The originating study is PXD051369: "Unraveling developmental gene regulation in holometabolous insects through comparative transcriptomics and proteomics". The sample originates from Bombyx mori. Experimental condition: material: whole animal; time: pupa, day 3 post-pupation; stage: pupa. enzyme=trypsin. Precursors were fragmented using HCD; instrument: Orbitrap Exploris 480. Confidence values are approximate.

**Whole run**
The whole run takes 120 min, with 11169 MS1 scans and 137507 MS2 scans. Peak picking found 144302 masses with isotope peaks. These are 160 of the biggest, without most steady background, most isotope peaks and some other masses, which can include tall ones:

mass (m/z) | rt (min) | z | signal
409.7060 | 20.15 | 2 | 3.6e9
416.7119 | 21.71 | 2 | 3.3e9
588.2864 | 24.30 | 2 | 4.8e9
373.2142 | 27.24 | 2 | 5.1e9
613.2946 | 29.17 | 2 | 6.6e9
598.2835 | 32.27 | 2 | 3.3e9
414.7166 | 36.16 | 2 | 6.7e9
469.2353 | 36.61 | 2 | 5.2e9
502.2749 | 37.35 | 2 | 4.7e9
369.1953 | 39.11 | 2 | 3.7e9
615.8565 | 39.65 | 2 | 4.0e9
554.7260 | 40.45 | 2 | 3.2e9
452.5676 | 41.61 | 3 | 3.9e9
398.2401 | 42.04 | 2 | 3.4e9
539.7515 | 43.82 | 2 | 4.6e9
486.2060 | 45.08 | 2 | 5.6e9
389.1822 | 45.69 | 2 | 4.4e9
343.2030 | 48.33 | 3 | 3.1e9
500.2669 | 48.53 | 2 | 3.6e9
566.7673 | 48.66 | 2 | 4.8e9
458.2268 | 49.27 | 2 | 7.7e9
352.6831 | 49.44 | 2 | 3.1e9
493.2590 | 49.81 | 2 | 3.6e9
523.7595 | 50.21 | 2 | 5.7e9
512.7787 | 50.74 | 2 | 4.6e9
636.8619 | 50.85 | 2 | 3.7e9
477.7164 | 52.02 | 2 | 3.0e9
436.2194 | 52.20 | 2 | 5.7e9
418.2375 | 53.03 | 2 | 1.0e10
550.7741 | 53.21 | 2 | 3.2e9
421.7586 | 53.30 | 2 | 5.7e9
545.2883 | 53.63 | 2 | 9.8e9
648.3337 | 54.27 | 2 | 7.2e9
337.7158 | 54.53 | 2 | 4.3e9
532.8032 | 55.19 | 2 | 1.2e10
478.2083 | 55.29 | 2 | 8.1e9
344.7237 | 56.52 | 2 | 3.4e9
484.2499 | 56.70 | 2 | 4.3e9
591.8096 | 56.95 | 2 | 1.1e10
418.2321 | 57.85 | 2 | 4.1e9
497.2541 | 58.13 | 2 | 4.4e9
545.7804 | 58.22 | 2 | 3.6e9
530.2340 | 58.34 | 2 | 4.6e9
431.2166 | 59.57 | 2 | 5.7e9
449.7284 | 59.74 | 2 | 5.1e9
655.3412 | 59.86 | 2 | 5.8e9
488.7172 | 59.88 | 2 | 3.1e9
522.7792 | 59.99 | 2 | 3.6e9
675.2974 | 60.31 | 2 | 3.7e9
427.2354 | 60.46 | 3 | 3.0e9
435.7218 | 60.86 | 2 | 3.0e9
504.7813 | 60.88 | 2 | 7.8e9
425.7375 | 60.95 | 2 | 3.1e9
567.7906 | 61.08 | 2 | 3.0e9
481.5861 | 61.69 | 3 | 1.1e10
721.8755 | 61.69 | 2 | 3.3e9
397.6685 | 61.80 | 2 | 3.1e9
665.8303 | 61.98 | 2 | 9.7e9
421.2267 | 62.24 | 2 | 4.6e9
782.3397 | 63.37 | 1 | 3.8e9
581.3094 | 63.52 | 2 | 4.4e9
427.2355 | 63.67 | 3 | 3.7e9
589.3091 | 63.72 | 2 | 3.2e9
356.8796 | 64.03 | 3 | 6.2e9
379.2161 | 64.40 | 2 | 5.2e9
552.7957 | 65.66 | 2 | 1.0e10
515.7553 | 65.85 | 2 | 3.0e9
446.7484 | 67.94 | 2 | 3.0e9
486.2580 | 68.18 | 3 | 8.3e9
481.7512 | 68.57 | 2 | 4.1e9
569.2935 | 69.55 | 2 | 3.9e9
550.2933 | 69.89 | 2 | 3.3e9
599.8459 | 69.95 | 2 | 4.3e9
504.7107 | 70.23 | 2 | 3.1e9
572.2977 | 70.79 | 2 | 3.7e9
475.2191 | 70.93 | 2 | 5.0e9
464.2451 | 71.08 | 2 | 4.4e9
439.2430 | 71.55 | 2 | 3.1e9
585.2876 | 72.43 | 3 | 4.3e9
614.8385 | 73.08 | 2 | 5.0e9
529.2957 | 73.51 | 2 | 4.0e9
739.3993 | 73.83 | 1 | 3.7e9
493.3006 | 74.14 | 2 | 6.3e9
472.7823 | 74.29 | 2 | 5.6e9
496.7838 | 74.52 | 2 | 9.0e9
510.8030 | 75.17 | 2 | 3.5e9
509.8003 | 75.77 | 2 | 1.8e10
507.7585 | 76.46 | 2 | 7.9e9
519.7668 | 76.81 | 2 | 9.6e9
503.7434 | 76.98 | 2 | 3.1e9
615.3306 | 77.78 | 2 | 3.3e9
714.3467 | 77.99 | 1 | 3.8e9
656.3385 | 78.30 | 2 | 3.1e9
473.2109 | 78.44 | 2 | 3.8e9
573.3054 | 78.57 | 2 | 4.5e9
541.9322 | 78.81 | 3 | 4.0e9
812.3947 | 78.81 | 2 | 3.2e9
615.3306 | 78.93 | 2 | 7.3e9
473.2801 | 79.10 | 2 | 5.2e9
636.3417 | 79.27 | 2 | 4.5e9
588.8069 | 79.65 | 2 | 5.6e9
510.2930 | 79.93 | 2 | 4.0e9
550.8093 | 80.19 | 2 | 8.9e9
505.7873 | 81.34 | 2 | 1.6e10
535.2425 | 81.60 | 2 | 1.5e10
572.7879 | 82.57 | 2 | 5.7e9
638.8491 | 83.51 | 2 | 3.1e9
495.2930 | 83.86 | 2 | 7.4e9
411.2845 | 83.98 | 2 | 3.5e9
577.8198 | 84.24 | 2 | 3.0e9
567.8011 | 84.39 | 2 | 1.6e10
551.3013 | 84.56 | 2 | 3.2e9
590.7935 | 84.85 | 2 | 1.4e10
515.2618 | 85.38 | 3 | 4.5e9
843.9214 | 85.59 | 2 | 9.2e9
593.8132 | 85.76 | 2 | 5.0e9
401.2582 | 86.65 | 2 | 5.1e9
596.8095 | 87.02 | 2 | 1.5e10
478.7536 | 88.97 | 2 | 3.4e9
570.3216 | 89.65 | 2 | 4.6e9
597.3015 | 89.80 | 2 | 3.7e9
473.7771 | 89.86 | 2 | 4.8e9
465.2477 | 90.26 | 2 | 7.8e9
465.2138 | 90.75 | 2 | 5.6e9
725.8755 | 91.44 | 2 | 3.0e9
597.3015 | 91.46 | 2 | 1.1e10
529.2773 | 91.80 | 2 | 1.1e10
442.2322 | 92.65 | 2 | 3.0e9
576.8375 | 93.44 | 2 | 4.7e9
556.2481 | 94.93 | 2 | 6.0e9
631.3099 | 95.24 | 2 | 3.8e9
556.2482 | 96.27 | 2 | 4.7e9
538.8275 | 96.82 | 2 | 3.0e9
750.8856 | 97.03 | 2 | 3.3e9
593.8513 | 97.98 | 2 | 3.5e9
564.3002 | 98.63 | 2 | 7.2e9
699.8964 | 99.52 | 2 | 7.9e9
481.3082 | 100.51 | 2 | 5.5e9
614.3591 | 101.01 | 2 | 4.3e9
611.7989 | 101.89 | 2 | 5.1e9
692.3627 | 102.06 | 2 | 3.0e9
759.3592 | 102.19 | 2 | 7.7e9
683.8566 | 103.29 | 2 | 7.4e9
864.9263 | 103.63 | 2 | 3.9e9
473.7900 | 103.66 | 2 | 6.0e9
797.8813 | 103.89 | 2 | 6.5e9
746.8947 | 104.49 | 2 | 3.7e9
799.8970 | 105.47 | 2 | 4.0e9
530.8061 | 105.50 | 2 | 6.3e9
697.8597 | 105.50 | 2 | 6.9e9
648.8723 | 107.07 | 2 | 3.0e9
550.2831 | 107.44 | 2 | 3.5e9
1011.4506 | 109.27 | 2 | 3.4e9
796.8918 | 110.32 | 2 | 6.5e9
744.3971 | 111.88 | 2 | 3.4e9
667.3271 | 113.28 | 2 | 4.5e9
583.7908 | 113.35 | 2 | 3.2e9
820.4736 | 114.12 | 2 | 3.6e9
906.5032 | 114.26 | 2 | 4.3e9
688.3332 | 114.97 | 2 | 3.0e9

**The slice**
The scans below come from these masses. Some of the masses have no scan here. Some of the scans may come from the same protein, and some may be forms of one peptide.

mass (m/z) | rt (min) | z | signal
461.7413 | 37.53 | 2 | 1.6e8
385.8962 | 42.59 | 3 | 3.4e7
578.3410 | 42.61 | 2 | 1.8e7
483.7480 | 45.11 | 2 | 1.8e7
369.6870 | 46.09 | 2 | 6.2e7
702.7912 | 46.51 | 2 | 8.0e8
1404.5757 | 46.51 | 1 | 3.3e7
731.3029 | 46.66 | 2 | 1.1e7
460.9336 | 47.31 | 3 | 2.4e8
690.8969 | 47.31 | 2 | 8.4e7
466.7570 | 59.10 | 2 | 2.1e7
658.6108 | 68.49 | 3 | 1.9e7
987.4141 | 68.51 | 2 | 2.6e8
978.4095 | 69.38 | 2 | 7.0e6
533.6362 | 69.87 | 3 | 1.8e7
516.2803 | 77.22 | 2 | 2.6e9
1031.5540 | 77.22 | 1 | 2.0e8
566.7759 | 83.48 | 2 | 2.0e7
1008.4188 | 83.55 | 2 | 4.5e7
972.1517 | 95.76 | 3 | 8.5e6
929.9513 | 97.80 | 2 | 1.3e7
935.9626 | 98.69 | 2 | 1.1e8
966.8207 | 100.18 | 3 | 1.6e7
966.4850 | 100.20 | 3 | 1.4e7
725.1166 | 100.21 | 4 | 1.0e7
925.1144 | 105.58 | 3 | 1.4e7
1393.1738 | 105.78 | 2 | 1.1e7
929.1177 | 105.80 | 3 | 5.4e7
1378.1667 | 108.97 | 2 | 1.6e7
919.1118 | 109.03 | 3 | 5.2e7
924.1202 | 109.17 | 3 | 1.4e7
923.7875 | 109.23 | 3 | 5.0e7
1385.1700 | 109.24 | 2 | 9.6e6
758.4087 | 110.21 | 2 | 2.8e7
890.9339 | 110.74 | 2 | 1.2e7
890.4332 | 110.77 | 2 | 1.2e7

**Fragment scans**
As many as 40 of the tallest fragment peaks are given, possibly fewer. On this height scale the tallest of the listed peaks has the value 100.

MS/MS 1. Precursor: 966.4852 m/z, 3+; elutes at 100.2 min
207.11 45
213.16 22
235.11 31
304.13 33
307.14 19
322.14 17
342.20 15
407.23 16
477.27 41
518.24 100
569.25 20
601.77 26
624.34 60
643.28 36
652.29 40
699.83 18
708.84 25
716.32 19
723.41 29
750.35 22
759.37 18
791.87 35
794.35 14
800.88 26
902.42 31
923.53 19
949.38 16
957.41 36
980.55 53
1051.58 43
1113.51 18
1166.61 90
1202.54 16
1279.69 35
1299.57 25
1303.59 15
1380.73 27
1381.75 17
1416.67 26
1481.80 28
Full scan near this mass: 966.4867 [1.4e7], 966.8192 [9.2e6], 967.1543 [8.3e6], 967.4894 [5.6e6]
Labelled peaks:
int(FS-CO)	207.11
int(LV)	213.16
int(FS)	235.11
y4	477.27
b5	569.25
b11^2	601.77
y5	624.34
b12-H2O^2	643.28
b12^2	652.29
b13-H2O^2	699.83
b13^2	708.84
b6	716.32
y6	723.41
b14-H2O^2	750.35
b14^2	759.37
b15-H2O^2	800.88
b8	902.42
y8	923.53
y9	980.55
y10	1051.58
y11	1166.61
b11	1202.54
y12	1279.69
b12	1303.59
y13	1380.73
b13	1416.67
y14	1481.80
Likeliest peptide: KDGMHFSVGQDTLTTIDAGSLVFTQTK
Est. probability: 0.99
Other possibilities: n/a
Source protein: Hemolin (C4PAW6)

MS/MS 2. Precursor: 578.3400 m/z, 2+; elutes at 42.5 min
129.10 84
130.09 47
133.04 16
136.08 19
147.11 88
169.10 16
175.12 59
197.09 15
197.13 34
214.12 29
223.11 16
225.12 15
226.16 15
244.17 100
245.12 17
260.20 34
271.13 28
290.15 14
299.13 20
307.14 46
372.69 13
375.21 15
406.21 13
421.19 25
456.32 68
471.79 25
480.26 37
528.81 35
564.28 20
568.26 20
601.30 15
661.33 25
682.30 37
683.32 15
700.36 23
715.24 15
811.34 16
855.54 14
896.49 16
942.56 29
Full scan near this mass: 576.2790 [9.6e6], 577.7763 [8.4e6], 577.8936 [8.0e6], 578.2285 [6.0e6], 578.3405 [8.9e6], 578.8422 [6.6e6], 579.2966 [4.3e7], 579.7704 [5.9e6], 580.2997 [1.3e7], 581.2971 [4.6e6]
Labelled peaks:
y1-H2O	129.10
y1-NH3	130.09
y1	147.11
b2-NH3	197.09
b2	214.12
y2	260.20
y4	456.32
y9^2	471.79
y10^2	528.81
b6	601.30
b7	700.36
b9	896.49
y9	942.56
Likeliest peptide: VNSGDKVPVLK
Est. probability: 0.99
Other possibilities: n/a
Source protein: Hemolin (C4PAW6)

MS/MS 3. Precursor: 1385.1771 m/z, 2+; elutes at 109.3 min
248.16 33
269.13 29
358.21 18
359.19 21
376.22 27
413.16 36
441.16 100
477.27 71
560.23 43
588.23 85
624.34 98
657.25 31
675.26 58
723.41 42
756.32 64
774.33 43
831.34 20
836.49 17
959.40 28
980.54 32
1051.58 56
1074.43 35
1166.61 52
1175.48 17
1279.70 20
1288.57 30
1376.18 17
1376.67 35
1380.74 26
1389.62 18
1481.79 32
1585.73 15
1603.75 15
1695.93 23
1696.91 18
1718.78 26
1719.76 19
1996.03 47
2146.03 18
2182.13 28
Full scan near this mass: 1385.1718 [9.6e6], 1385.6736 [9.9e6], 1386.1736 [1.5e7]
Against scan 1, the neutral mass is about 128.09 Da lighter. The peaks in common include that scan's y5, y6, y9, y10, y11, y12, y13 and y14. Moved by the same mass: that scan's b5 to 441.16 (b4 here), b6 to 588.23 (b5 here), b8 to 774.33 (b7 here), b11 to 1074.43 (b10 here), b12 to 1175.48 (b11 here).
Labelled peaks:
y2	248.16
y3-H2O	358.21
y3-NH3	359.19
y3	376.22
a4	413.16
b4	441.16
y4	477.27
a5	560.23
b5	588.23
y5	624.34
b6-H2O	657.25
b6	675.26
y6	723.41
b7-H2O	756.32
b7	774.33
b8	831.34
y7	836.49
b9	959.40
y9	980.54
y10	1051.58
b10	1074.43
y11	1166.61
b11	1175.48
y12	1279.70
b12	1288.57
precursor-H2O^2	1376.18
precursor-NH3^2	1376.67
y13	1380.74
b13	1389.62
y14	1481.79
b15-H2O	1585.73
b15	1603.75
y16	1695.93
b16	1718.78
y19	1996.03
b21	2146.03
y21	2182.13
Likeliest peptide: DGMHFSVGQDTLTTIDAGSLVFTQTK
Est. probability: 0.99
Other possibilities: n/a
Source protein: Hemolin (C4PAW6)

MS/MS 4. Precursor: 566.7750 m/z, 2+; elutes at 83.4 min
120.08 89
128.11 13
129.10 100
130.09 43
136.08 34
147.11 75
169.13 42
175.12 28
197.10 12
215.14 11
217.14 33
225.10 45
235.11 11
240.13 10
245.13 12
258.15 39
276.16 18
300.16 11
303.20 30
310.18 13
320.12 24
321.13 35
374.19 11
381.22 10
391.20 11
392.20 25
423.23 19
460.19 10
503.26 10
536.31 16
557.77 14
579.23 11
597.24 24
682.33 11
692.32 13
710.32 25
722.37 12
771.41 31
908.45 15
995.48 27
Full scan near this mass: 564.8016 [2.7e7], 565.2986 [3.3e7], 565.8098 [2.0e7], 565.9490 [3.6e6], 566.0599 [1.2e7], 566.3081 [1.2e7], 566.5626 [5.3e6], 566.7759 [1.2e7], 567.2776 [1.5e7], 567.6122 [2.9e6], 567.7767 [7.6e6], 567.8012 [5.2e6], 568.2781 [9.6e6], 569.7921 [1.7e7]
Labelled peaks:
imm F	120.08
y1-H2O	129.10
y1-NH3	130.09
y1	147.11
a2	197.10
b2	225.10
y2-H2O	258.15
y2	276.16
int(ADL)	300.16
y3	423.23
int(SWAD)	460.19
y4	536.31
precursor-H2O^2	557.77
b5-H2O	579.23
b5	597.24
a6	682.33
b6-H2O	692.32
b6	710.32
y6	722.37
y7	908.45
y8	995.48
Likeliest peptide: HSWADLFEK
Est. probability: 0.99
Other possibilities: n/a
Source protein: Bifunctional lysine-specific demethylase and histidyl-hydroxylase (A0A8R2R2Y9)

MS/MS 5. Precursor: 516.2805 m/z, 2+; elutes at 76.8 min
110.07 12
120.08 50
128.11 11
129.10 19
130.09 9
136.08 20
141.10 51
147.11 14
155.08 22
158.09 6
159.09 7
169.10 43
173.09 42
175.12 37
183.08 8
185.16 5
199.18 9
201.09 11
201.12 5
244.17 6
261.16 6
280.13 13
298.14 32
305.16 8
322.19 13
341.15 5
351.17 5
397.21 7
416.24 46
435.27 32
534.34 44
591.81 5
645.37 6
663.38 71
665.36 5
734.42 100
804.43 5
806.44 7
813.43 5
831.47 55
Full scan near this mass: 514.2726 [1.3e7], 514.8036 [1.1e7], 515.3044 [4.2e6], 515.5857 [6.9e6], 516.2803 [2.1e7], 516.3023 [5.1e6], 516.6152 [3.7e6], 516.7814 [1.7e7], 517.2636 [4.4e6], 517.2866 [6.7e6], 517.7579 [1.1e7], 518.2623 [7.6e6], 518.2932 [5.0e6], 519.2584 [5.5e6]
Labelled peaks:
imm F	120.08
int(AP-CO)	141.10
y1-NH3	158.09
int(AP)	169.10
a2	173.09
y1	175.12
b2-H2O	183.08
b2	201.09
int(LF)	261.16
b3-H2O	280.13
b3	298.14
y2-NH3	305.16
y2	322.19
b4-H2O	351.17
int(PAEV)	397.21
y7^2	416.24
y3	435.27
y4	534.34
y5-H2O	645.37
y5	663.38
y6	734.42
y7	831.47
Likeliest peptide: EAPAEVLFR
Est. probability: 0.99
Other possibilities: n/a
Source protein: Hemolin (C4PAW6)

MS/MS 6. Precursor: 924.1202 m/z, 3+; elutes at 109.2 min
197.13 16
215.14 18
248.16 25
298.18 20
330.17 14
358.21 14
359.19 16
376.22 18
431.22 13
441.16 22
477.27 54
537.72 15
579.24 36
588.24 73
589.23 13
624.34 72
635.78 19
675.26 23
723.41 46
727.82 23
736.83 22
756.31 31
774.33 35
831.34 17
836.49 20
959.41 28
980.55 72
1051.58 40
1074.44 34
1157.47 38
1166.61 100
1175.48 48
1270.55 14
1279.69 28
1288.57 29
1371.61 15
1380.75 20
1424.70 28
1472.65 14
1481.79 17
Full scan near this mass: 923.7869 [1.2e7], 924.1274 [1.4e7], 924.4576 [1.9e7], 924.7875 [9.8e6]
Labelled peaks:
int(TL-H2O)	197.13
int(TL)	215.14
y2	248.16
int(DTL)	330.17
y3-H2O	358.21
y3-NH3	359.19
y3	376.22
int(DTLT)	431.22
b4	441.16
y4	477.27
b10^2	537.72
b11-H2O^2	579.24
b11^2	588.24
y5	624.34
b12-H2O^2	635.78
b6	675.26
y6	723.41
b14-H2O^2	736.83
b7-H2O	756.31
b7	774.33
b8	831.34
y7	836.49
b9	959.41
y9	980.55
y10	1051.58
b10	1074.44
b11-H2O	1157.47
y11	1166.61
b11	1175.48
b12-H2O	1270.55
y12	1279.69
b12	1288.57
b13-H2O	1371.61
y13	1380.75
b14-H2O	1472.65
y14	1481.79
Likeliest peptide: DGMHFSVGQDTLTTIDAGSLVFTQTK at M+1
Est. probability: 0.99
Other possibilities: n/a
Source protein: Hemolin (C4PAW6)

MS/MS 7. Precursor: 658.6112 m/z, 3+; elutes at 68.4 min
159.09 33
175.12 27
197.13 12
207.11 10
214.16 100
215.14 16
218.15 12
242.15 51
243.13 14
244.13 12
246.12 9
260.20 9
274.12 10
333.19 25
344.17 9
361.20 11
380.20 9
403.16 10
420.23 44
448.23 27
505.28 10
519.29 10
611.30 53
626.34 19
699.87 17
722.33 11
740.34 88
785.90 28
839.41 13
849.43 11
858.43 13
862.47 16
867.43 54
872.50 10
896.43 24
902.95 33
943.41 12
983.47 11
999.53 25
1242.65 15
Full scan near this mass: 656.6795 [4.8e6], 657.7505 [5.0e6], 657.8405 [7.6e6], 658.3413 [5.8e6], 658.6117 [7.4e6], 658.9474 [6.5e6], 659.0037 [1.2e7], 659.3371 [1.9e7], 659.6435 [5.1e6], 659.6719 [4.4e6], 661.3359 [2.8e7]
Labelled peaks:
imm W	159.09
y1	175.12
a2	215.14
b2	243.13
int(SGV)	244.13
y2-NH3	344.17
y2	361.20
b3	403.16
y3	448.23
y4	611.30
y5-H2O	722.33
y5	740.34
y6	839.41
y7	896.43
y8	983.47
Likeliest peptide: LEC(cam)ATEGDDSGVEYSWR
Est. probability: 0.99
Other possibilities: n/a
Source protein: Hemolin (C4PAW6)

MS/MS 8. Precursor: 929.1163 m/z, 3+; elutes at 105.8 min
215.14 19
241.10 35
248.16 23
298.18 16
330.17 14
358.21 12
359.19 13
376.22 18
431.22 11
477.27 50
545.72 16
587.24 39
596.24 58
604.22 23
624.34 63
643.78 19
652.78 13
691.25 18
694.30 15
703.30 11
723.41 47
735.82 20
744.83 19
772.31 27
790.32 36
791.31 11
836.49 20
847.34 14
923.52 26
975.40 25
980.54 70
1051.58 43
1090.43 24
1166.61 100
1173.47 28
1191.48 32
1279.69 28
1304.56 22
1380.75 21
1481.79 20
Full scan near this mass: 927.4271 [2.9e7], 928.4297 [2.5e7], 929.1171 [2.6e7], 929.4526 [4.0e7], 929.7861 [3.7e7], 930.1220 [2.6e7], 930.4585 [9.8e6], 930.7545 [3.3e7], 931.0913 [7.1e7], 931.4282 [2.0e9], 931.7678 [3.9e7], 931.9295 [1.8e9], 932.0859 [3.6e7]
Relative to scan 3, this peptide measures about 15.99 Da heavier. Shared peaks include scan 3's y6, y7, y9, y10, y11, y12, y13 and y14. Shifted by that mass: scan 3's b5 to 604.22, b6 to 691.25, b7 to 790.32, b8 to 847.34, b9 to 975.40.
Labelled peaks:
int(TL)	215.14
y2	248.16
int(DTL)	330.17
y3-H2O	358.21
y3-NH3	359.19
y3	376.22
int(DTLT)	431.22
y4	477.27
b10^2	545.72
b11-H2O^2	587.24
b11^2	596.24
b5	604.22
y5	624.34
b12-H2O^2	643.78
b12^2	652.78
b6	691.25
b13-H2O^2	694.30
b13^2	703.30
y6	723.41
b14-H2O^2	744.83
b7-H2O	772.31
b7	790.32
y7	836.49
b8	847.34
y8	923.52
b9	975.40
y9	980.54
y10	1051.58
b10	1090.43
y11	1166.61
b11-H2O	1173.47
b11	1191.48
y12	1279.69
b12	1304.56
y13	1380.75
y14	1481.79
Likeliest peptide: DGM(ox)HFSVGQDTLTTIDAGSLVFTQTK
Est. probability: 0.99
Other possibilities: n/a
Source protein: Hemolin (C4PAW6)

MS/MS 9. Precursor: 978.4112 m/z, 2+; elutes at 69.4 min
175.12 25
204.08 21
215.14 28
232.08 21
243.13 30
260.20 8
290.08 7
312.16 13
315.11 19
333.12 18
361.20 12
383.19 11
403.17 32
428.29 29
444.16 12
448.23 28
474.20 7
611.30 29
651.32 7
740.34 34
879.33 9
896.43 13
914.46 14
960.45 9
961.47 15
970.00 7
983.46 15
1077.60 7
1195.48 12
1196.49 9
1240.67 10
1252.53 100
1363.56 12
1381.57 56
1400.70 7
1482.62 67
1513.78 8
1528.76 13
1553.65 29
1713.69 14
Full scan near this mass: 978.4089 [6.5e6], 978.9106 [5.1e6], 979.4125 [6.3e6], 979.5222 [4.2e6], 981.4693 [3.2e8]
Labelled peaks:
y1	175.12
int(C(cam)A-CO)	204.08
a2	215.14
int(C(cam)A)	232.08
b2	243.13
int(EC(cam))	290.08
int(C(cam)AT-H2O)	315.11
int(C(cam)AT)	333.12
y2	361.20
b3	403.17
y3	448.23
b4	474.20
y4	611.30
y5	740.34
y7	896.43
y8	983.46
y11	1252.53
y12-H2O	1363.56
y12	1381.57
y13	1482.62
y14	1553.65
y15	1713.69
Likeliest peptide: LEC(cam)ATEGD(-h2o)DSGVEYSWR
Est. probability: 0.45
Other possibilities: LEC(cam)ATEGDD(-h2o)SGVEYSWR - 0.45
Source protein: Hemolin (C4PAW6)

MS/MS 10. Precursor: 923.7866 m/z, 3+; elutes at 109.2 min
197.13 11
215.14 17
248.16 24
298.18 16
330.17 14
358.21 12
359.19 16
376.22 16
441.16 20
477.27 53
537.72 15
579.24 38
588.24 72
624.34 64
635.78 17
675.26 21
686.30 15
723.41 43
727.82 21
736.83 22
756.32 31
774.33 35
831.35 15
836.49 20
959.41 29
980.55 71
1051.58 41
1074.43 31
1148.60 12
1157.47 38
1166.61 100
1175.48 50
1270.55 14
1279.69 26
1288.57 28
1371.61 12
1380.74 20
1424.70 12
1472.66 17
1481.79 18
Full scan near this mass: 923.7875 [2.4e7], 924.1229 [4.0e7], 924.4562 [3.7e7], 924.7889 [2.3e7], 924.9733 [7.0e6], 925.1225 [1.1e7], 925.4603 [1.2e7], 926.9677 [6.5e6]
Same neutral mass as scan 3, at another charge and at about the same time. Shared peaks include scan 3's y6, y7, y9, y10, y11, y12, y13 and y14.
Labelled peaks:
int(TL-H2O)	197.13
int(TL)	215.14
y2	248.16
int(DTL)	330.17
y3-H2O	358.21
y3-NH3	359.19
y3	376.22
b4	441.16
y4	477.27
b10^2	537.72
b11-H2O^2	579.24
b11^2	588.24
y5	624.34
b12-H2O^2	635.78
b6	675.26
b13-H2O^2	686.30
y6	723.41
b14-H2O^2	736.83
b7-H2O	756.32
b7	774.33
b8	831.35
y7	836.49
b9	959.41
y9	980.55
y10	1051.58
b10	1074.43
y11-H2O	1148.60
b11-H2O	1157.47
y11	1166.61
b11	1175.48
b12-H2O	1270.55
y12	1279.69
b12	1288.57
b13-H2O	1371.61
y13	1380.74
b14-H2O	1472.66
y14	1481.79
Likeliest peptide: DGMHFSVGQDTLTTIDAGSLVFTQTK
Est. probability: 0.99
Other possibilities: n/a
Source protein: Hemolin (C4PAW6)

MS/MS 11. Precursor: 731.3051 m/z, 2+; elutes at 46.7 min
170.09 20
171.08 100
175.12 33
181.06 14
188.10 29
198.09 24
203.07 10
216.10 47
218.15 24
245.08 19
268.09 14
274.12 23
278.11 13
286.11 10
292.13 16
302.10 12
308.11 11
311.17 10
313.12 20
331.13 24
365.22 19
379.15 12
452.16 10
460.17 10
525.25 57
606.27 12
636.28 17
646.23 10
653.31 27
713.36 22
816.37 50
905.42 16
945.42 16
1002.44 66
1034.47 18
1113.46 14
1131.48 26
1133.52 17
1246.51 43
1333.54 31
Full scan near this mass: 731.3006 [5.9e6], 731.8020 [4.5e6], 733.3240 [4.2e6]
Labelled peaks:
a2	188.10
b2-H2O	198.09
int(SD)	203.07
b2	216.10
y2	218.15
int(DE)	245.08
int(YQ)	292.13
int(DEG)	302.10
int(C(cam)F)	308.11
b3-H2O	313.12
b3	331.13
y3	365.22
int(C(cam)FA)	379.15
int(YQC(cam))	452.16
y4	525.25
y5-NH3	636.28
b6	646.23
y5	653.31
y6	816.37
y7	945.42
y8	1002.44
y9-H2O	1113.46
y9	1131.48
y10	1246.51
y11	1333.54
Likeliest peptide: (cam)-ASDEGEYQC(cam)FAK
Est. probability: 0.85
Other possibilities: n/a
Source protein: Hemolin (C4PAW6)

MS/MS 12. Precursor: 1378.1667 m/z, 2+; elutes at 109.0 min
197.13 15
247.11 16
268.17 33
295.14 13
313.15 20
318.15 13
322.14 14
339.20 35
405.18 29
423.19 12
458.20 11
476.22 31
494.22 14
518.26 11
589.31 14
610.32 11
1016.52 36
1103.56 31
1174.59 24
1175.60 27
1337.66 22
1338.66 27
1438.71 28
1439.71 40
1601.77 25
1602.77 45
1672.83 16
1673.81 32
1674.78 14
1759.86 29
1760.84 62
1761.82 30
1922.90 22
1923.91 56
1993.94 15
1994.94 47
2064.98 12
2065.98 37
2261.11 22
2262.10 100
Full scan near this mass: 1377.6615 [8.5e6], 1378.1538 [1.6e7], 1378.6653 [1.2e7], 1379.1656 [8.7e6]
Labelled peaks:
y5	610.32
Likeliest peptide: DGMHFSVGQDTLTTIDAGSLVFSQTK
Est. probability: 0.60
Other possibilities: n/a
Source protein: a variant or close relative of Hemolin (C4PAW6), if the peptide is right

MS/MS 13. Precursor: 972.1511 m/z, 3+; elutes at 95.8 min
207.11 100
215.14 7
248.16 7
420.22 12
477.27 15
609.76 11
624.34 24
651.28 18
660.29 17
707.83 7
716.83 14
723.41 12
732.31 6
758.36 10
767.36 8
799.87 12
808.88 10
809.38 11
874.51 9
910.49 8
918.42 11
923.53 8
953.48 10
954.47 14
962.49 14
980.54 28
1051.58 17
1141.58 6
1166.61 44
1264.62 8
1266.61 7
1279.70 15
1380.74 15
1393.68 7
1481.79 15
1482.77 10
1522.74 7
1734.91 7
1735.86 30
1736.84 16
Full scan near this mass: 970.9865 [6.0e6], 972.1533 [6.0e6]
Labelled peaks:
int(TL)	215.14
y2	248.16
y4	477.27
b11^2	609.76
y5	624.34
b12-H2O^2	651.28
b12^2	660.29
b13-H2O^2	707.83
b13^2	716.83
y6	723.41
b6	732.31
b14-H2O^2	758.36
b14^2	767.36
b15-H2O^2	808.88
b15-H2O^2 M+1	809.38
b8	918.42
y8	923.53
y9	980.54
y10	1051.58
y11	1166.61
y12	1279.70
y13	1380.74
y14	1481.79
Likeliest peptide: KDGM(ox)HFSVGQDTLTTIDAGSLVFTQTK at M+1
Est. probability: 0.90
Other possibilities: KDGMH(ox)FSVGQDTLTTIDAGSLVFTQTK at M+1 - 0.05
Source protein: Hemolin (C4PAW6)

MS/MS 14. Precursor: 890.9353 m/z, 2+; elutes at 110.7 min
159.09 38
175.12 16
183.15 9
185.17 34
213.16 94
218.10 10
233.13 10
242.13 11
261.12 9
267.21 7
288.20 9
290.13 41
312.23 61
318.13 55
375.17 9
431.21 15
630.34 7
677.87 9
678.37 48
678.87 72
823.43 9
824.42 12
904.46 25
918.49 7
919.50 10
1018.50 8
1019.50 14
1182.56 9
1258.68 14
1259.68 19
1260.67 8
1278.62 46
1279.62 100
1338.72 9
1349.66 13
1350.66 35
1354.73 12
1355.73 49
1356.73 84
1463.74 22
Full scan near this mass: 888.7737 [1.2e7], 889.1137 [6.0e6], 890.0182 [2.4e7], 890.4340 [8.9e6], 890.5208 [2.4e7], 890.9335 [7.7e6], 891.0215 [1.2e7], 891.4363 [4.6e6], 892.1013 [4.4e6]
Labelled peaks:
imm W	159.09
y1	175.12
a2	290.13
b2	318.13
int(PYN)	375.17
b3	431.21
y5	678.37
y7	904.46
y8	1018.50
y8 M+1	1019.50
y10	1278.62
y10 M+1	1279.62
y11	1349.66
y11 M+1	1350.66
Likeliest peptide: WMIAPYNPEEFLNR at M+1
Est. probability: 0.98
Other possibilities: n/a
Source protein: Bifunctional lysine-specific demethylase and histidyl-hydroxylase (A0A8R2R2Y9)

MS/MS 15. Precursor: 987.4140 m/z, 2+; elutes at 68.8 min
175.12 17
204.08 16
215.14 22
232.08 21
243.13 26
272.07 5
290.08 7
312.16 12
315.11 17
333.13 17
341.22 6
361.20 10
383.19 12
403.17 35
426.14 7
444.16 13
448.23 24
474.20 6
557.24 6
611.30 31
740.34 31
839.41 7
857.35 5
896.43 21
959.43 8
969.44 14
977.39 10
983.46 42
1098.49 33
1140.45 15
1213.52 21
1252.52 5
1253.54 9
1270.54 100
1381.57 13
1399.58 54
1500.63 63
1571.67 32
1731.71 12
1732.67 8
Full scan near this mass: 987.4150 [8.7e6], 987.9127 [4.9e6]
Same neutral mass as scan 7, in a different charge state and at about the same time. The peaks in common include that scan's y1, y2, y3, y4, y5, y6, y7 and y8.
Labelled peaks:
y1	175.12
int(C(cam)A-CO)	204.08
a2	215.14
int(C(cam)A)	232.08
b2	243.13
int(EC(cam)-H2O)	272.07
int(EC(cam))	290.08
int(C(cam)AT-H2O)	315.11
int(C(cam)AT)	333.13
y2	361.20
b3	403.17
y3	448.23
b4	474.20
b5-H2O	557.24
y4	611.30
y5	740.34
y6	839.41
y15-H2O^2	857.35
y7	896.43
y8	983.46
y9	1098.49
y10	1213.52
y11-H2O	1252.52
y11	1270.54
y12-H2O	1381.57
y12	1399.58
y13	1500.63
y14	1571.67
y15	1731.71
Likeliest peptide: LEC(cam)ATEGDDSGVEYSWR
Est. probability: 0.99
Other possibilities: n/a
Source protein: Hemolin (C4PAW6)

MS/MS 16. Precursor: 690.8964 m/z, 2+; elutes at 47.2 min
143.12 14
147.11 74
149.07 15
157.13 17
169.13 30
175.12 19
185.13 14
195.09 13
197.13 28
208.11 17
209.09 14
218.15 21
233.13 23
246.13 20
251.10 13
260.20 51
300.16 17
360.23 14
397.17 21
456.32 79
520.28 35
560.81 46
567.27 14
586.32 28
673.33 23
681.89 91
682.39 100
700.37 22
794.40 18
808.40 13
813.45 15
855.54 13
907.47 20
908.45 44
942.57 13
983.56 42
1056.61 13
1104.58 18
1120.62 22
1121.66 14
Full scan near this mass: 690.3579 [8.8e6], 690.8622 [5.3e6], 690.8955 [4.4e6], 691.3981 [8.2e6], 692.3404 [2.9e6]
Against scan 2, this peptide measures about 225.11 Da heavier. Shared peaks include scan 2's y1, y2, y4 and y9.
Labelled peaks:
y1	147.11
int(PV-CO)	169.13
int(PV)	197.13
b2-H2O	208.11
b2-NH3	209.09
y2	260.20
y4	456.32
precursor-H2O^2	681.89
precursor-NH3^2	682.39
b8-H2O	808.40
y8	855.54
b9-H2O	907.47
b9-NH3	908.45
y9	942.57
y10	1056.61
b11-NH3	1104.58
Likeliest peptide: QPVNSGDKVPVLK
Est. probability: 0.99
Other possibilities: n/a
Source protein: Hemolin (C4PAW6)

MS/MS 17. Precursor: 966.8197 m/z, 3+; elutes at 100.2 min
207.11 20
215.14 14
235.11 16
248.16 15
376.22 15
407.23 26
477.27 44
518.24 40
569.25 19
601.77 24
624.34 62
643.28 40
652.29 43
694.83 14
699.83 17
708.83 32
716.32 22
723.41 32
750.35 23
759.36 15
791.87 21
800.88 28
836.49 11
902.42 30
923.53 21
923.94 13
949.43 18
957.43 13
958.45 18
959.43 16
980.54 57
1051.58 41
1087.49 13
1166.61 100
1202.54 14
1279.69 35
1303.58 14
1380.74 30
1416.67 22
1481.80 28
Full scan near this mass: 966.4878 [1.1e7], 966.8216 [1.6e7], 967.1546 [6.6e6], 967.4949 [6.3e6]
Labelled peaks:
int(FS-CO)	207.11
int(TL)	215.14
int(FS)	235.11
y2	248.16
y3	376.22
y4	477.27
b5	569.25
b11^2	601.77
y5	624.34
b12-H2O^2	643.28
b12^2	652.29
b13-H2O^2	699.83
b13^2	708.83
b6	716.32
y6	723.41
b14-H2O^2	750.35
b14^2	759.36
b15-H2O^2	800.88
y7	836.49
b8	902.42
y8	923.53
b17^2	923.94
b9	959.43
y9	980.54
y10	1051.58
b10	1087.49
y11	1166.61
b11	1202.54
y12	1279.69
b12	1303.58
y13	1380.74
b13	1416.67
y14	1481.80
Likeliest peptide: KDGMHFSVGQDTLTTIDAGSLVFTQTK at M+1
Est. probability: 0.99
Other possibilities: n/a
Source protein: Hemolin (C4PAW6)

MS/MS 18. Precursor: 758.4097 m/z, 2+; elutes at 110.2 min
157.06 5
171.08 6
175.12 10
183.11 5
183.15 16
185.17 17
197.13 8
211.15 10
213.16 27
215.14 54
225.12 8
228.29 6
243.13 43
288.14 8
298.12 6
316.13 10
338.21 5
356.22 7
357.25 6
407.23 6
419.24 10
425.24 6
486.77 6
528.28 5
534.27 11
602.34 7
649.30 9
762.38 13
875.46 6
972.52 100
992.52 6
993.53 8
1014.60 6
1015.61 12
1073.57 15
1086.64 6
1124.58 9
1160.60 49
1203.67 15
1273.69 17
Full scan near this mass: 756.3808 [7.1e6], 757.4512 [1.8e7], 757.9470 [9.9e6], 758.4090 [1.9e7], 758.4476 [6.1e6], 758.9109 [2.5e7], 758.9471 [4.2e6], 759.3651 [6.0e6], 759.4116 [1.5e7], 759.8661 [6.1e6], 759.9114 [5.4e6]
Labelled peaks:
y1	175.12
int(PI-CO)	183.15
int(PI)	211.15
a2	215.14
b2-H2O	225.12
b2	243.13
b3-H2O	338.21
b3	356.22
y3	419.24
b4-H2O	425.24
y8^2	486.77
y9-H2O^2	528.28
y4	534.27
y5	649.30
y6	762.38
y7	875.46
y8	972.52
y9	1073.57
y10	1160.60
y11	1273.69
Likeliest peptide: EIISTPIIDDMLR
Est. probability: 0.99
Other possibilities: n/a
Source protein: Bifunctional lysine-specific demethylase and histidyl-hydroxylase (A0A8R2R2Y9)

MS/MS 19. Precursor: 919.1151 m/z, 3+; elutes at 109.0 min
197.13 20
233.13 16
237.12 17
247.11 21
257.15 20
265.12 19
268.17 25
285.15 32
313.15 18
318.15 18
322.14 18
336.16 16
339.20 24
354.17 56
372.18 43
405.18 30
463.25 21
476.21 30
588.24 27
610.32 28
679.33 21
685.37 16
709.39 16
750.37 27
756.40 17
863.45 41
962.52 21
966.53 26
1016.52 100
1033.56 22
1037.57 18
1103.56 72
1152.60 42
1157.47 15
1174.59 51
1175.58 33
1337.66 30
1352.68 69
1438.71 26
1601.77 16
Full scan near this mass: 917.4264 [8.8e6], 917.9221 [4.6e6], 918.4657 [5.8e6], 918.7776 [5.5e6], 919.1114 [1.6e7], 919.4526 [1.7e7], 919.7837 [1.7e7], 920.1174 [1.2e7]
Labelled peaks:
y4	463.25
y5	610.32
y6	709.39
y9	966.53
y10	1037.57
y11	1152.60
b11-H2O	1157.47
Likeliest peptide: DGMHFSVGQDTLTTIDAGSLVFSQTK
Est. probability: 0.90
Other possibilities: n/a
Source protein: a variant or close relative of Hemolin (C4PAW6)

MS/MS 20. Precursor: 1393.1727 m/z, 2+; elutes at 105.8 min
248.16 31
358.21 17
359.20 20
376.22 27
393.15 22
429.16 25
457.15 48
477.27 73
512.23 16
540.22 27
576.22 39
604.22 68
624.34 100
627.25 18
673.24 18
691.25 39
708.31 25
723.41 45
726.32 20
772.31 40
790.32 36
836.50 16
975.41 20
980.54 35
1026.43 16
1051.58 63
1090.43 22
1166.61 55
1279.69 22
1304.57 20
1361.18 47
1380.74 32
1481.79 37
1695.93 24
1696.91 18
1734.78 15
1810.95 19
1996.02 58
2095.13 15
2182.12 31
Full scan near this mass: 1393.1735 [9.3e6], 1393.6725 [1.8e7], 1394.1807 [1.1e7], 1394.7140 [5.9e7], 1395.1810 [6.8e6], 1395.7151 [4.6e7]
Same neutral mass as scan 8, at another charge and at about the same time. Shared peaks include scan 8's y6, y7, y9, y10, y11, y12, y13 and y14.
Labelled peaks:
y2	248.16
y3-H2O	358.21
y3-NH3	359.20
y3	376.22
b4-CH4SO	393.15
a4	429.16
b4	457.15
y4	477.27
b5-CH4SO	540.22
a5	576.22
b5	604.22
y5	624.34
b6-CH4SO	627.25
b6-H2O	673.24
b6	691.25
y6	723.41
b7-CH4SO	726.32
b7-H2O	772.31
b7	790.32
y7	836.50
b9	975.41
y9	980.54
b10-CH4SO	1026.43
y10	1051.58
b10	1090.43
y11	1166.61
y12	1279.69
b12	1304.57
precursor-CH4SO^2	1361.18
y13	1380.74
y14	1481.79
y16	1695.93
b16	1734.78
y17	1810.95
y19	1996.02
y21	2182.12
Likeliest peptide: DGM(ox)HFSVGQDTLTTIDAGSLVFTQTK
Est. probability: 0.99
Other possibilities: n/a
Source protein: Hemolin (C4PAW6)

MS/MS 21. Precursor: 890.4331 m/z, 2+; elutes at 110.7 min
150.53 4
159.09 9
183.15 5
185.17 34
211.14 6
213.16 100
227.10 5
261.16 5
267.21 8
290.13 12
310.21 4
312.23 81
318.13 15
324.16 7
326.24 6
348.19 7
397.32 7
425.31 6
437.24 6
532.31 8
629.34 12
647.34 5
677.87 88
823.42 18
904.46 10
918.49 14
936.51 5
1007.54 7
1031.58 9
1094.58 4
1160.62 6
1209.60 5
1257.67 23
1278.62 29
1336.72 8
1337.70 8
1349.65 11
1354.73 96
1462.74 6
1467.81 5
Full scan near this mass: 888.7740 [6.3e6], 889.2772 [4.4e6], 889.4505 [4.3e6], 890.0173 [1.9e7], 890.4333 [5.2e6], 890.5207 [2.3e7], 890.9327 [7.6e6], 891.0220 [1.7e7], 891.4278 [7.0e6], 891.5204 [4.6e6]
Labelled peaks:
imm W	159.09
a2	290.13
b2	318.13
y7	904.46
y10	1278.62
y11	1349.65
y12	1462.74
Likeliest peptide: WMIAPYNPEEFLNR
Est. probability: 0.90
Other possibilities: n/a
Source protein: Bifunctional lysine-specific demethylase and histidyl-hydroxylase (A0A8R2R2Y9)
Further peaks fit a co-eluting peptide: LVVLPPEIGTLDLASNK, charge 2, m/z 890.02; its peaks: b2 213.16, y2 261.16, b3 312.23, y3 348.19, b4 425.31, y5 532.31, y6 647.34, y9 918.49, y10 1031.58, y11 1160.62, y12 1257.67, y13 1354.73, y14 1467.81

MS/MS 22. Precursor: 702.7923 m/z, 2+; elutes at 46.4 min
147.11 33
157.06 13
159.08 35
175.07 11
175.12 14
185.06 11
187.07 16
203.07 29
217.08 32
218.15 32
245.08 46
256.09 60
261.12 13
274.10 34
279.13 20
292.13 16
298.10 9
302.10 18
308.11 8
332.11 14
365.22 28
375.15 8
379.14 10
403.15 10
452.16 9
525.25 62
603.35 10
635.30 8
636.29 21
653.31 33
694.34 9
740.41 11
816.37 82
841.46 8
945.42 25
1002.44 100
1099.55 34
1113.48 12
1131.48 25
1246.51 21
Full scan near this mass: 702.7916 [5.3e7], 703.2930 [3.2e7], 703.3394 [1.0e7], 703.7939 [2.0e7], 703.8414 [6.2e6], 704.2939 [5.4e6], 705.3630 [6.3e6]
Against scan 11, this peptide measures about 57.03 Da lighter. The peaks in common include scan 11's y3, y4, y5, y6, y7, y8, y9 and y10. Moved by the same mass: scan 11's b2 to 159.08, b3 to 274.10.
Labelled peaks:
y1	147.11
b2	159.08
int(SD-CO)	175.07
int(SD-H2O)	185.06
int(EG)	187.07
int(SD)	203.07
int(DE-CO)	217.08
y2	218.15
int(DE)	245.08
b3-H2O	256.09
b3	274.10
int(YQ)	292.13
int(DEG)	302.10
int(C(cam)F)	308.11
int(SDE)	332.11
y3	365.22
a4	375.15
int(C(cam)FA)	379.14
b4	403.15
int(YQC(cam))	452.16
y4	525.25
y5-NH3	636.29
y5	653.31
y6	816.37
y7	945.42
y8	1002.44
y9-H2O	1113.48
y9	1131.48
y10	1246.51
Likeliest peptide: ASDEGEYQC(cam)FAK
Est. probability: 0.99
Other possibilities: n/a
Source protein: Hemolin (C4PAW6)

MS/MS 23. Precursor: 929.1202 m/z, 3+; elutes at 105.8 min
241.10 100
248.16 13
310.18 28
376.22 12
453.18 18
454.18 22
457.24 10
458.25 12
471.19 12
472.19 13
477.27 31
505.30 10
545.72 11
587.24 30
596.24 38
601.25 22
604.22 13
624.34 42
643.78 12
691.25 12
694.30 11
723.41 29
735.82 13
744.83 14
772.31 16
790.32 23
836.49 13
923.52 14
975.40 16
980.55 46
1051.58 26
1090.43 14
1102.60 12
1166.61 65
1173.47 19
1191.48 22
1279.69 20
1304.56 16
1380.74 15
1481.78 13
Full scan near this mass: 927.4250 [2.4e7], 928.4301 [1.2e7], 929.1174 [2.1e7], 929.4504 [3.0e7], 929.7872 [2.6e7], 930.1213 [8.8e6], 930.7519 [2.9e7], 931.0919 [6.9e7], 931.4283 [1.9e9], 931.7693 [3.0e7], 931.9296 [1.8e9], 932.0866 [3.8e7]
The same neutral mass as scan 20, at another charge and at about the same time. Shared peaks include that scan's y6, y7, y9, y10, y11, y12, y13 and y14.
Labelled peaks:
y2	248.16
y3	376.22
y4	477.27
b10^2	545.72
b11-H2O^2	587.24
b11^2	596.24
b5	604.22
y5	624.34
b12-H2O^2	643.78
b6	691.25
b13-H2O^2	694.30
y6	723.41
b14-H2O^2	744.83
b7-H2O	772.31
b7	790.32
y7	836.49
y8	923.52
b9	975.40
y9	980.55
y10	1051.58
b10	1090.43
y11	1166.61
b11-H2O	1173.47
b11	1191.48
y12	1279.69
b12	1304.56
y13	1380.74
y14	1481.78
Likeliest peptide: DGM(ox)HFSVGQDTLTTIDAGSLVFTQTK
Est. probability: 0.99
Other possibilities: n/a
Source protein: Hemolin (C4PAW6)

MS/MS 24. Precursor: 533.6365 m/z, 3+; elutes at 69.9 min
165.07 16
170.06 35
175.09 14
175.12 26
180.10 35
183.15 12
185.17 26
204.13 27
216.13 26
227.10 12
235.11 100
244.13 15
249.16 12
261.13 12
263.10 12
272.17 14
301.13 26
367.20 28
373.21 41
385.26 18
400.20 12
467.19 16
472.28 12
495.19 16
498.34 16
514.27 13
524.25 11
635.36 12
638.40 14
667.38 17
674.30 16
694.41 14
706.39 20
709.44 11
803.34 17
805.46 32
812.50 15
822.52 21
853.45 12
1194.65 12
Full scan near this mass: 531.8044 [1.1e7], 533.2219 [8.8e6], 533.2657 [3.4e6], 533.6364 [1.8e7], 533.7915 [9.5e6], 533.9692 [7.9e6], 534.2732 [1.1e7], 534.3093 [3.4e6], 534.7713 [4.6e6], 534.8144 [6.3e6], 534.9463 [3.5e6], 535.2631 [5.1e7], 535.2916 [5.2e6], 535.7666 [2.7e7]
Labelled peaks:
y1	175.12
a2	249.16
y2	272.17
y3	385.26
y4	498.34
y7-NH3	853.45
y10	1194.65
Likeliest peptide: IYKPLNENEILPR
Est. probability: 0.90
Other possibilities: n/a
Source protein: Bifunctional lysine-specific demethylase and histidyl-hydroxylase (A0A8R2R2Y9)

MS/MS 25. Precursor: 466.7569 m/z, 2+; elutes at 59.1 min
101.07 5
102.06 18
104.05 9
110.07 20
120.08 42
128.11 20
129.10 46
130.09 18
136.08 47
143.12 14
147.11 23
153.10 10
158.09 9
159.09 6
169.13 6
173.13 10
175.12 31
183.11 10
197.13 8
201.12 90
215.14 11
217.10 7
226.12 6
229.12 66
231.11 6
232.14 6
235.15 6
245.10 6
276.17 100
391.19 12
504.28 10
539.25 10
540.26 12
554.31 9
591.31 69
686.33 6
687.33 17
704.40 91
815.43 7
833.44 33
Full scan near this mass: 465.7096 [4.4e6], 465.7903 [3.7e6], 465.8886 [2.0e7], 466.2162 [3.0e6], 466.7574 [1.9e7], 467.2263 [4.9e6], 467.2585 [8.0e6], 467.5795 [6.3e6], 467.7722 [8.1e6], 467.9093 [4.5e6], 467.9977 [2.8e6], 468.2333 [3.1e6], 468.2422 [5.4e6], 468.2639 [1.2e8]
Labelled peaks:
imm E	102.06
y1-NH3	158.09
y1	175.12
a2	201.12
b2	229.12
y2	276.17
y3	391.19
y4	504.28
y5	591.31
y6	704.40
y7-H2O	815.43
y7	833.44
Likeliest peptide: VEISLDTR
Est. probability: 0.99
Other possibilities: n/a
Source protein: Bifunctional lysine-specific demethylase and histidyl-hydroxylase (A0A8R2R2Y9)

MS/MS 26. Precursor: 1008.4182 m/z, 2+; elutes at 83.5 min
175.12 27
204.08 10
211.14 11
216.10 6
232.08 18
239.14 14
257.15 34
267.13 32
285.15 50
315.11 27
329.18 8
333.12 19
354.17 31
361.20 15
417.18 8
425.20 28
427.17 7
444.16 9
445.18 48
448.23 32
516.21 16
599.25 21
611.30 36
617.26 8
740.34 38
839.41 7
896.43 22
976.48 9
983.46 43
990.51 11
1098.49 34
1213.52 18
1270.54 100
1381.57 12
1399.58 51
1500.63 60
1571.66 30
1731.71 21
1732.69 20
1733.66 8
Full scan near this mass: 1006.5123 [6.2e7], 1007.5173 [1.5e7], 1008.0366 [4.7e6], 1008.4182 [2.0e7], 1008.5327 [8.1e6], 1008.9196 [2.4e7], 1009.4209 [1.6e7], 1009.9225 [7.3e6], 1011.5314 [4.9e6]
Compared with scan 15, the neutral mass is about 42.01 Da heavier. The peaks in common include that scan's y8, y9, y10, y11, y12, y13, y14 and y15. Shifted by that mass: that scan's b2 to 285.15, b3 to 445.18, b4 to 516.21.
Labelled peaks:
y1	175.12
int(C(cam)A-CO)	204.08
int(C(cam)A)	232.08
a2	257.15
b2-H2O	267.13
b2	285.15
int(C(cam)AT-H2O)	315.11
int(C(cam)AT)	333.12
y2	361.20
a3	417.18
b3-H2O	427.17
b3	445.18
y3	448.23
b4	516.21
b5-H2O	599.25
y4	611.30
b5	617.26
y5	740.34
y6	839.41
y7	896.43
y8	983.46
y9	1098.49
y10	1213.52
y11	1270.54
y12-H2O	1381.57
y12	1399.58
y13	1500.63
y14	1571.66
y15	1731.71
Likeliest peptide: (ac)-LEC(cam)ATEGDDSGVEYSWR
Est. probability: 0.80
Other possibilities: n/a
Source protein: Hemolin (C4PAW6), if the peptide is right

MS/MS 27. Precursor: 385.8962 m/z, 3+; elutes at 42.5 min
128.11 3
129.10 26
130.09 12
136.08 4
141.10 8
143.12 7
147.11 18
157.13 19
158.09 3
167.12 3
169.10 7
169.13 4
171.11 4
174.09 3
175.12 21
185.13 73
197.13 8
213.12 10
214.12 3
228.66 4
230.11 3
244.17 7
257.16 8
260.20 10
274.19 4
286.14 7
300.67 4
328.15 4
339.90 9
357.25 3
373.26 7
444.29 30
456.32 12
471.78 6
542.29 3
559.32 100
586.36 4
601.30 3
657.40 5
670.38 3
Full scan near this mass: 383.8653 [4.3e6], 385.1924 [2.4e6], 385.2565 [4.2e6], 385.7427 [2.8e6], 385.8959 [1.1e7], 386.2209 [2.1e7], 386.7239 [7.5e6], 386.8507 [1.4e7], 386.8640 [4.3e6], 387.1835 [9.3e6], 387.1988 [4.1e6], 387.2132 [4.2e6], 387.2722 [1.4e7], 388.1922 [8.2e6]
Same neutral mass as scan 2, at another charge and at about the same time. Shared peaks include scan 2's b2, b6, y1, y2, y4 and y9^2.
Labelled peaks:
y1-H2O	129.10
y1-NH3	130.09
y1	147.11
b2	214.12
y4^2	228.66
y2	260.20
y4	456.32
y9^2	471.78
b6	601.30
Likeliest peptide: VNSGDKVPVLK
Est. probability: 0.85
Other possibilities: n/a
Source protein: Hemolin (C4PAW6)

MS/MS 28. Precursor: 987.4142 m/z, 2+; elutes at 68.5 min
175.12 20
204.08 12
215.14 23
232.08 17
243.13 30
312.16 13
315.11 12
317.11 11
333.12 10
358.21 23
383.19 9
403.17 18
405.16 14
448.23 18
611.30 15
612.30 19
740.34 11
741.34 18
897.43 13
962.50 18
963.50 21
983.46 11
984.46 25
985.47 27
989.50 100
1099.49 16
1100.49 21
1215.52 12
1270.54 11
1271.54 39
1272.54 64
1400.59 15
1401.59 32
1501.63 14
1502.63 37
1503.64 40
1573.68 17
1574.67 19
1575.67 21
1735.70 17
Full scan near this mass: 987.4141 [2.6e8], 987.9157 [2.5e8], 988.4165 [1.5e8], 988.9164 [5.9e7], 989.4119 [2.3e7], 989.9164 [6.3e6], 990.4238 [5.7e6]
The same precursor as scan 15 and at about the same time. Shared peaks include scan 15's b2, b3, y1, y3, y4, y5, y8 and y11.
Labelled peaks:
y1	175.12
a2	215.14
b2	243.13
b3	403.17
y3	448.23
y4	611.30
y5	740.34
y8	983.46
y11	1270.54
Likeliest peptide: LEC(cam)ATEGDDSGVEYSWR
Est. probability: 0.99
Other possibilities: n/a
Source protein: Hemolin (C4PAW6)

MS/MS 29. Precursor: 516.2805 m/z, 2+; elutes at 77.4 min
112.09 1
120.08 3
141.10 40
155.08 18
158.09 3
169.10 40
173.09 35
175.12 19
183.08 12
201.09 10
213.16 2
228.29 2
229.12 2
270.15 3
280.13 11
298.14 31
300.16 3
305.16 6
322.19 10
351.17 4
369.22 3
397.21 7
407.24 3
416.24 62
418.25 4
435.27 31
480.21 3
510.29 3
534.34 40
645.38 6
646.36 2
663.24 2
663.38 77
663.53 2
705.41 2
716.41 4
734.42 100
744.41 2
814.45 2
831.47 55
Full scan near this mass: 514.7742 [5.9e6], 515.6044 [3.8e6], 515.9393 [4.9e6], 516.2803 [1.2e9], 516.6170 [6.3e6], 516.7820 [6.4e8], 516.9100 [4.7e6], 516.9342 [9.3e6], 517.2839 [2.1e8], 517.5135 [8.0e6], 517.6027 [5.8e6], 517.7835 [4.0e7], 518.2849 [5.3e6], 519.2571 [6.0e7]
The same precursor as scan 5. The peaks in common include scan 5's y1, y2, y3, y4, y5, y6, y7 and y7^2.
Labelled peaks:
imm R-NH3	112.09
imm F	120.08
int(AP-CO)	141.10
y1-NH3	158.09
int(AP)	169.10
a2	173.09
y1	175.12
b2-H2O	183.08
b2	201.09
int(VL)	213.16
int(EV)	229.12
a3	270.15
b3-H2O	280.13
b3	298.14
int(AEV)	300.16
y2-NH3	305.16
y2	322.19
b4-H2O	351.17
int(PAEV)	397.21
y7-H2O^2	407.24
y7^2	416.24
y3-NH3	418.25
y3	435.27
b5-H2O	480.21
int(PAEVL)	510.29
y4	534.34
y5-H2O	645.38
y5-NH3	646.36
y5	663.38
y6-H2O	716.41
y6	734.42
y7-NH3	814.45
y7	831.47
Likeliest peptide: EAPAEVLFR
Est. probability: 0.99
Other possibilities: n/a
Source protein: Hemolin (C4PAW6)

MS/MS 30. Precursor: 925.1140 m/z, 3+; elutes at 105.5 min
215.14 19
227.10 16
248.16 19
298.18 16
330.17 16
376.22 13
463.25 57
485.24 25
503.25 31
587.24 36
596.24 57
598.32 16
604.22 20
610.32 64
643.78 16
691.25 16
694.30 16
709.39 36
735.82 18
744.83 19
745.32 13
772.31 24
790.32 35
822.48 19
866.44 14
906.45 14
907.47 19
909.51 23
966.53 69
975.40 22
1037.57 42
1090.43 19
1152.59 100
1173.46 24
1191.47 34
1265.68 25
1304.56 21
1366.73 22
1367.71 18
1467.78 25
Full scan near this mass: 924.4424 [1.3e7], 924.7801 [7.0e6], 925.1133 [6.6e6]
Labelled peaks:
int(TL)	215.14
y2	248.16
int(DTL)	330.17
y3	376.22
y4	463.25
b11-H2O^2	587.24
b11^2	596.24
b5	604.22
y5	610.32
b12-H2O^2	643.78
b6	691.25
b13-H2O^2	694.30
y6	709.39
b14-H2O^2	744.83
b14-NH3^2	745.32
b7-H2O	772.31
b7	790.32
y7	822.48
y8	909.51
y9	966.53
b9	975.40
y10	1037.57
b10	1090.43
y11	1152.59
b11-H2O	1173.46
b11	1191.47
y12	1265.68
b12	1304.56
y13	1366.73
y14	1467.78
Likeliest peptide: DGM(ox)HFSVGQDTLTTIDAGSLVFSQTK at M+2
Est. probability: 0.90
Other possibilities: DGMH(ox)FSVGQDTLTTIDAGSLVFSQTK at M+2 - 0.05
Source protein: a variant or close relative of Hemolin (C4PAW6)

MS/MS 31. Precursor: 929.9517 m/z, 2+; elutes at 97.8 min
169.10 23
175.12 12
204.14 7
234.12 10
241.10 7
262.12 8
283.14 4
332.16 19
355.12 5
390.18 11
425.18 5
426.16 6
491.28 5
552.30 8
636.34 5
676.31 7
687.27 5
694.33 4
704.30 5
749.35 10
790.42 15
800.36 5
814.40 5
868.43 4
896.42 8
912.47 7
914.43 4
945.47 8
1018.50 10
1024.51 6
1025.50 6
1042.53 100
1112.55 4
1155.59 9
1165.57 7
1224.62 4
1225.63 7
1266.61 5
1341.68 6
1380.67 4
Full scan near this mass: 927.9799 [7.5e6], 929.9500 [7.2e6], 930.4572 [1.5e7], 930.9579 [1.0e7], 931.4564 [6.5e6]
Labelled peaks:
a2	234.12
b2	262.12
b3	390.18
int(PPVLND)	636.34
b6-NH3	687.27
b6	704.30
y6	749.35
b7-NH3	800.36
b8-H2O	896.42
b8	914.43
y8	945.47
y9-H2O	1024.51
y9-NH3	1025.50
y9	1042.53
y10	1155.59
y12	1341.68
Likeliest peptide: NFQQDALPPVLNDMEK
Est. probability: 0.90
Other possibilities: n/a
Source protein: Bifunctional lysine-specific demethylase and histidyl-hydroxylase (A0A8R2R2Y9)

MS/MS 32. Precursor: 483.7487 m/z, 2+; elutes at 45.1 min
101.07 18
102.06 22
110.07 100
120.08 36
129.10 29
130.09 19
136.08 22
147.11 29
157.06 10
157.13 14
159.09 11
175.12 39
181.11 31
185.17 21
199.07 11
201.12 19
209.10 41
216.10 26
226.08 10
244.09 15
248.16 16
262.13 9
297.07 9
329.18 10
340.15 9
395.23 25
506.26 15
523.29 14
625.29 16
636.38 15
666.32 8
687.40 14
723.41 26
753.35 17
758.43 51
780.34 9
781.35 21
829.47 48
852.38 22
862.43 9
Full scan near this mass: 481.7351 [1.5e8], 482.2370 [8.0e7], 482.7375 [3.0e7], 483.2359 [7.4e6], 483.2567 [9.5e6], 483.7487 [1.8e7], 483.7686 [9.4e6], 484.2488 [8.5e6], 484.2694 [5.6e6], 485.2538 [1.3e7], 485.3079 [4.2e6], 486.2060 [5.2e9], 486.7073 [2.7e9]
Labelled peaks:
imm Q	101.07
imm E	102.06
imm F	120.08
y1-H2O	129.10
y1-NH3	130.09
y1	147.11
a2	216.10
b2-H2O	226.08
b2	244.09
y2	248.16
int(SIQ)	329.18
y3	395.23
y4-NH3	506.26
y4	523.29
y5	636.38
y6	723.41
Likeliest peptide: NESIQFTK
Est. probability: 0.98
Other possibilities: n/a
Source protein: Bifunctional lysine-specific demethylase and histidyl-hydroxylase (A0A8R2R2Y9)

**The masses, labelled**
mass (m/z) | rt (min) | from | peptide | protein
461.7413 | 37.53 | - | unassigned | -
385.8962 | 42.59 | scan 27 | VNSGDKVPVLK | Hemolin (C4PAW6)
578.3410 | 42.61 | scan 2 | VNSGDKVPVLK | Hemolin (C4PAW6)
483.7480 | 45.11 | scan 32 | NESIQFTK | Bifunctional lysine-specific demethylase and histidyl-hydroxylase (A0A8R2R2Y9)
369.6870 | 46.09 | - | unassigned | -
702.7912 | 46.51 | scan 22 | ASDEGEYQC(cam)FAK | Hemolin (C4PAW6)
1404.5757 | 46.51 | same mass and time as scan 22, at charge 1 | ASDEGEYQC(cam)FAK | Hemolin (C4PAW6)
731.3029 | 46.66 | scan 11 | (cam)-ASDEGEYQC(cam)FAK | Hemolin (C4PAW6)
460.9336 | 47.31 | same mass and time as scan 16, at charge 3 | QPVNSGDKVPVLK | Hemolin (C4PAW6)
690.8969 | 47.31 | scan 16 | QPVNSGDKVPVLK | Hemolin (C4PAW6)
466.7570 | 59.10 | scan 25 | VEISLDTR | Bifunctional lysine-specific demethylase and histidyl-hydroxylase (A0A8R2R2Y9)
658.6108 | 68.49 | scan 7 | LEC(cam)ATEGDDSGVEYSWR | Hemolin (C4PAW6)
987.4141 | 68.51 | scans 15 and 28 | LEC(cam)ATEGDDSGVEYSWR | Hemolin (C4PAW6)
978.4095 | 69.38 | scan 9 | LEC(cam)ATEGD(-h2o)DSGVEYSWR (site uncertain) | Hemolin (C4PAW6)
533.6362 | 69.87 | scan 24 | IYKPLNENEILPR | Bifunctional lysine-specific demethylase and histidyl-hydroxylase (A0A8R2R2Y9)
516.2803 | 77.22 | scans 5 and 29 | EAPAEVLFR | Hemolin (C4PAW6)
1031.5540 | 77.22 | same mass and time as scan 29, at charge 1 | EAPAEVLFR | Hemolin (C4PAW6)
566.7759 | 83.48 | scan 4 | HSWADLFEK | Bifunctional lysine-specific demethylase and histidyl-hydroxylase (A0A8R2R2Y9)
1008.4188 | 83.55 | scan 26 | (ac)-LEC(cam)ATEGDDSGVEYSWR (uncertain) | Hemolin (C4PAW6), if the peptide is right
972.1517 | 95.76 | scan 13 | KDGM(ox)HFSVGQDTLTTIDAGSLVFTQTK at M+1 (site uncertain) | Hemolin (C4PAW6)
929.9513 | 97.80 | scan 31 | NFQQDALPPVLNDMEK | Bifunctional lysine-specific demethylase and histidyl-hydroxylase (A0A8R2R2Y9)
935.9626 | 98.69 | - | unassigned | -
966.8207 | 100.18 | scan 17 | KDGMHFSVGQDTLTTIDAGSLVFTQTK at M+1 | Hemolin (C4PAW6)
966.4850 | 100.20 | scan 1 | KDGMHFSVGQDTLTTIDAGSLVFTQTK | Hemolin (C4PAW6)
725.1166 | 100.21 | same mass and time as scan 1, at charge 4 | KDGMHFSVGQDTLTTIDAGSLVFTQTK | Hemolin (C4PAW6)
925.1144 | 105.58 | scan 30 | DGM(ox)HFSVGQDTLTTIDAGSLVFSQTK at M+2 (site uncertain) | a variant or close relative of Hemolin (C4PAW6)
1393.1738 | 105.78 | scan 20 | DGM(ox)HFSVGQDTLTTIDAGSLVFTQTK | Hemolin (C4PAW6)
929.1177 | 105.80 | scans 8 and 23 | DGM(ox)HFSVGQDTLTTIDAGSLVFTQTK | Hemolin (C4PAW6)
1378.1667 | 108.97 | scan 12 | DGMHFSVGQDTLTTIDAGSLVFSQTK (uncertain) | a variant or close relative of Hemolin (C4PAW6), if the peptide is right
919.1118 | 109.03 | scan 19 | DGMHFSVGQDTLTTIDAGSLVFSQTK | a variant or close relative of Hemolin (C4PAW6)
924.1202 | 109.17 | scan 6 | DGMHFSVGQDTLTTIDAGSLVFTQTK at M+1 | Hemolin (C4PAW6)
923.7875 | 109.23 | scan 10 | DGMHFSVGQDTLTTIDAGSLVFTQTK | Hemolin (C4PAW6)
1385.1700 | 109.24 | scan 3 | DGMHFSVGQDTLTTIDAGSLVFTQTK | Hemolin (C4PAW6)
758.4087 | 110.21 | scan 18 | EIISTPIIDDMLR | Bifunctional lysine-specific demethylase and histidyl-hydroxylase (A0A8R2R2Y9)
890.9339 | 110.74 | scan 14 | WMIAPYNPEEFLNR at M+1 | Bifunctional lysine-specific demethylase and histidyl-hydroxylase (A0A8R2R2Y9)
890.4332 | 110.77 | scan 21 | WMIAPYNPEEFLNR | Bifunctional lysine-specific demethylase and histidyl-hydroxylase (A0A8R2R2Y9)

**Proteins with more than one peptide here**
- Scans 1, 2, 3, 5, 6, 7, 8, 9, 10, 11, 13, 15, 16, 17, 19, 20, 22, 23, 27, 28, 29 and 30: 8 peptides of Hemolin (C4PAW6) or of its close relatives. Scans 12 and 26 may belong here too.
- Scans 4, 14, 18, 21, 24, 25, 31 and 32: 7 peptides of Bifunctional lysine-specific demethylase and histidyl-hydroxylase (A0A8R2R2Y9). These scans cover residues 170-183, 202-222, 321-333, 388-396, 466-481 and 502-509 of its 605 residues.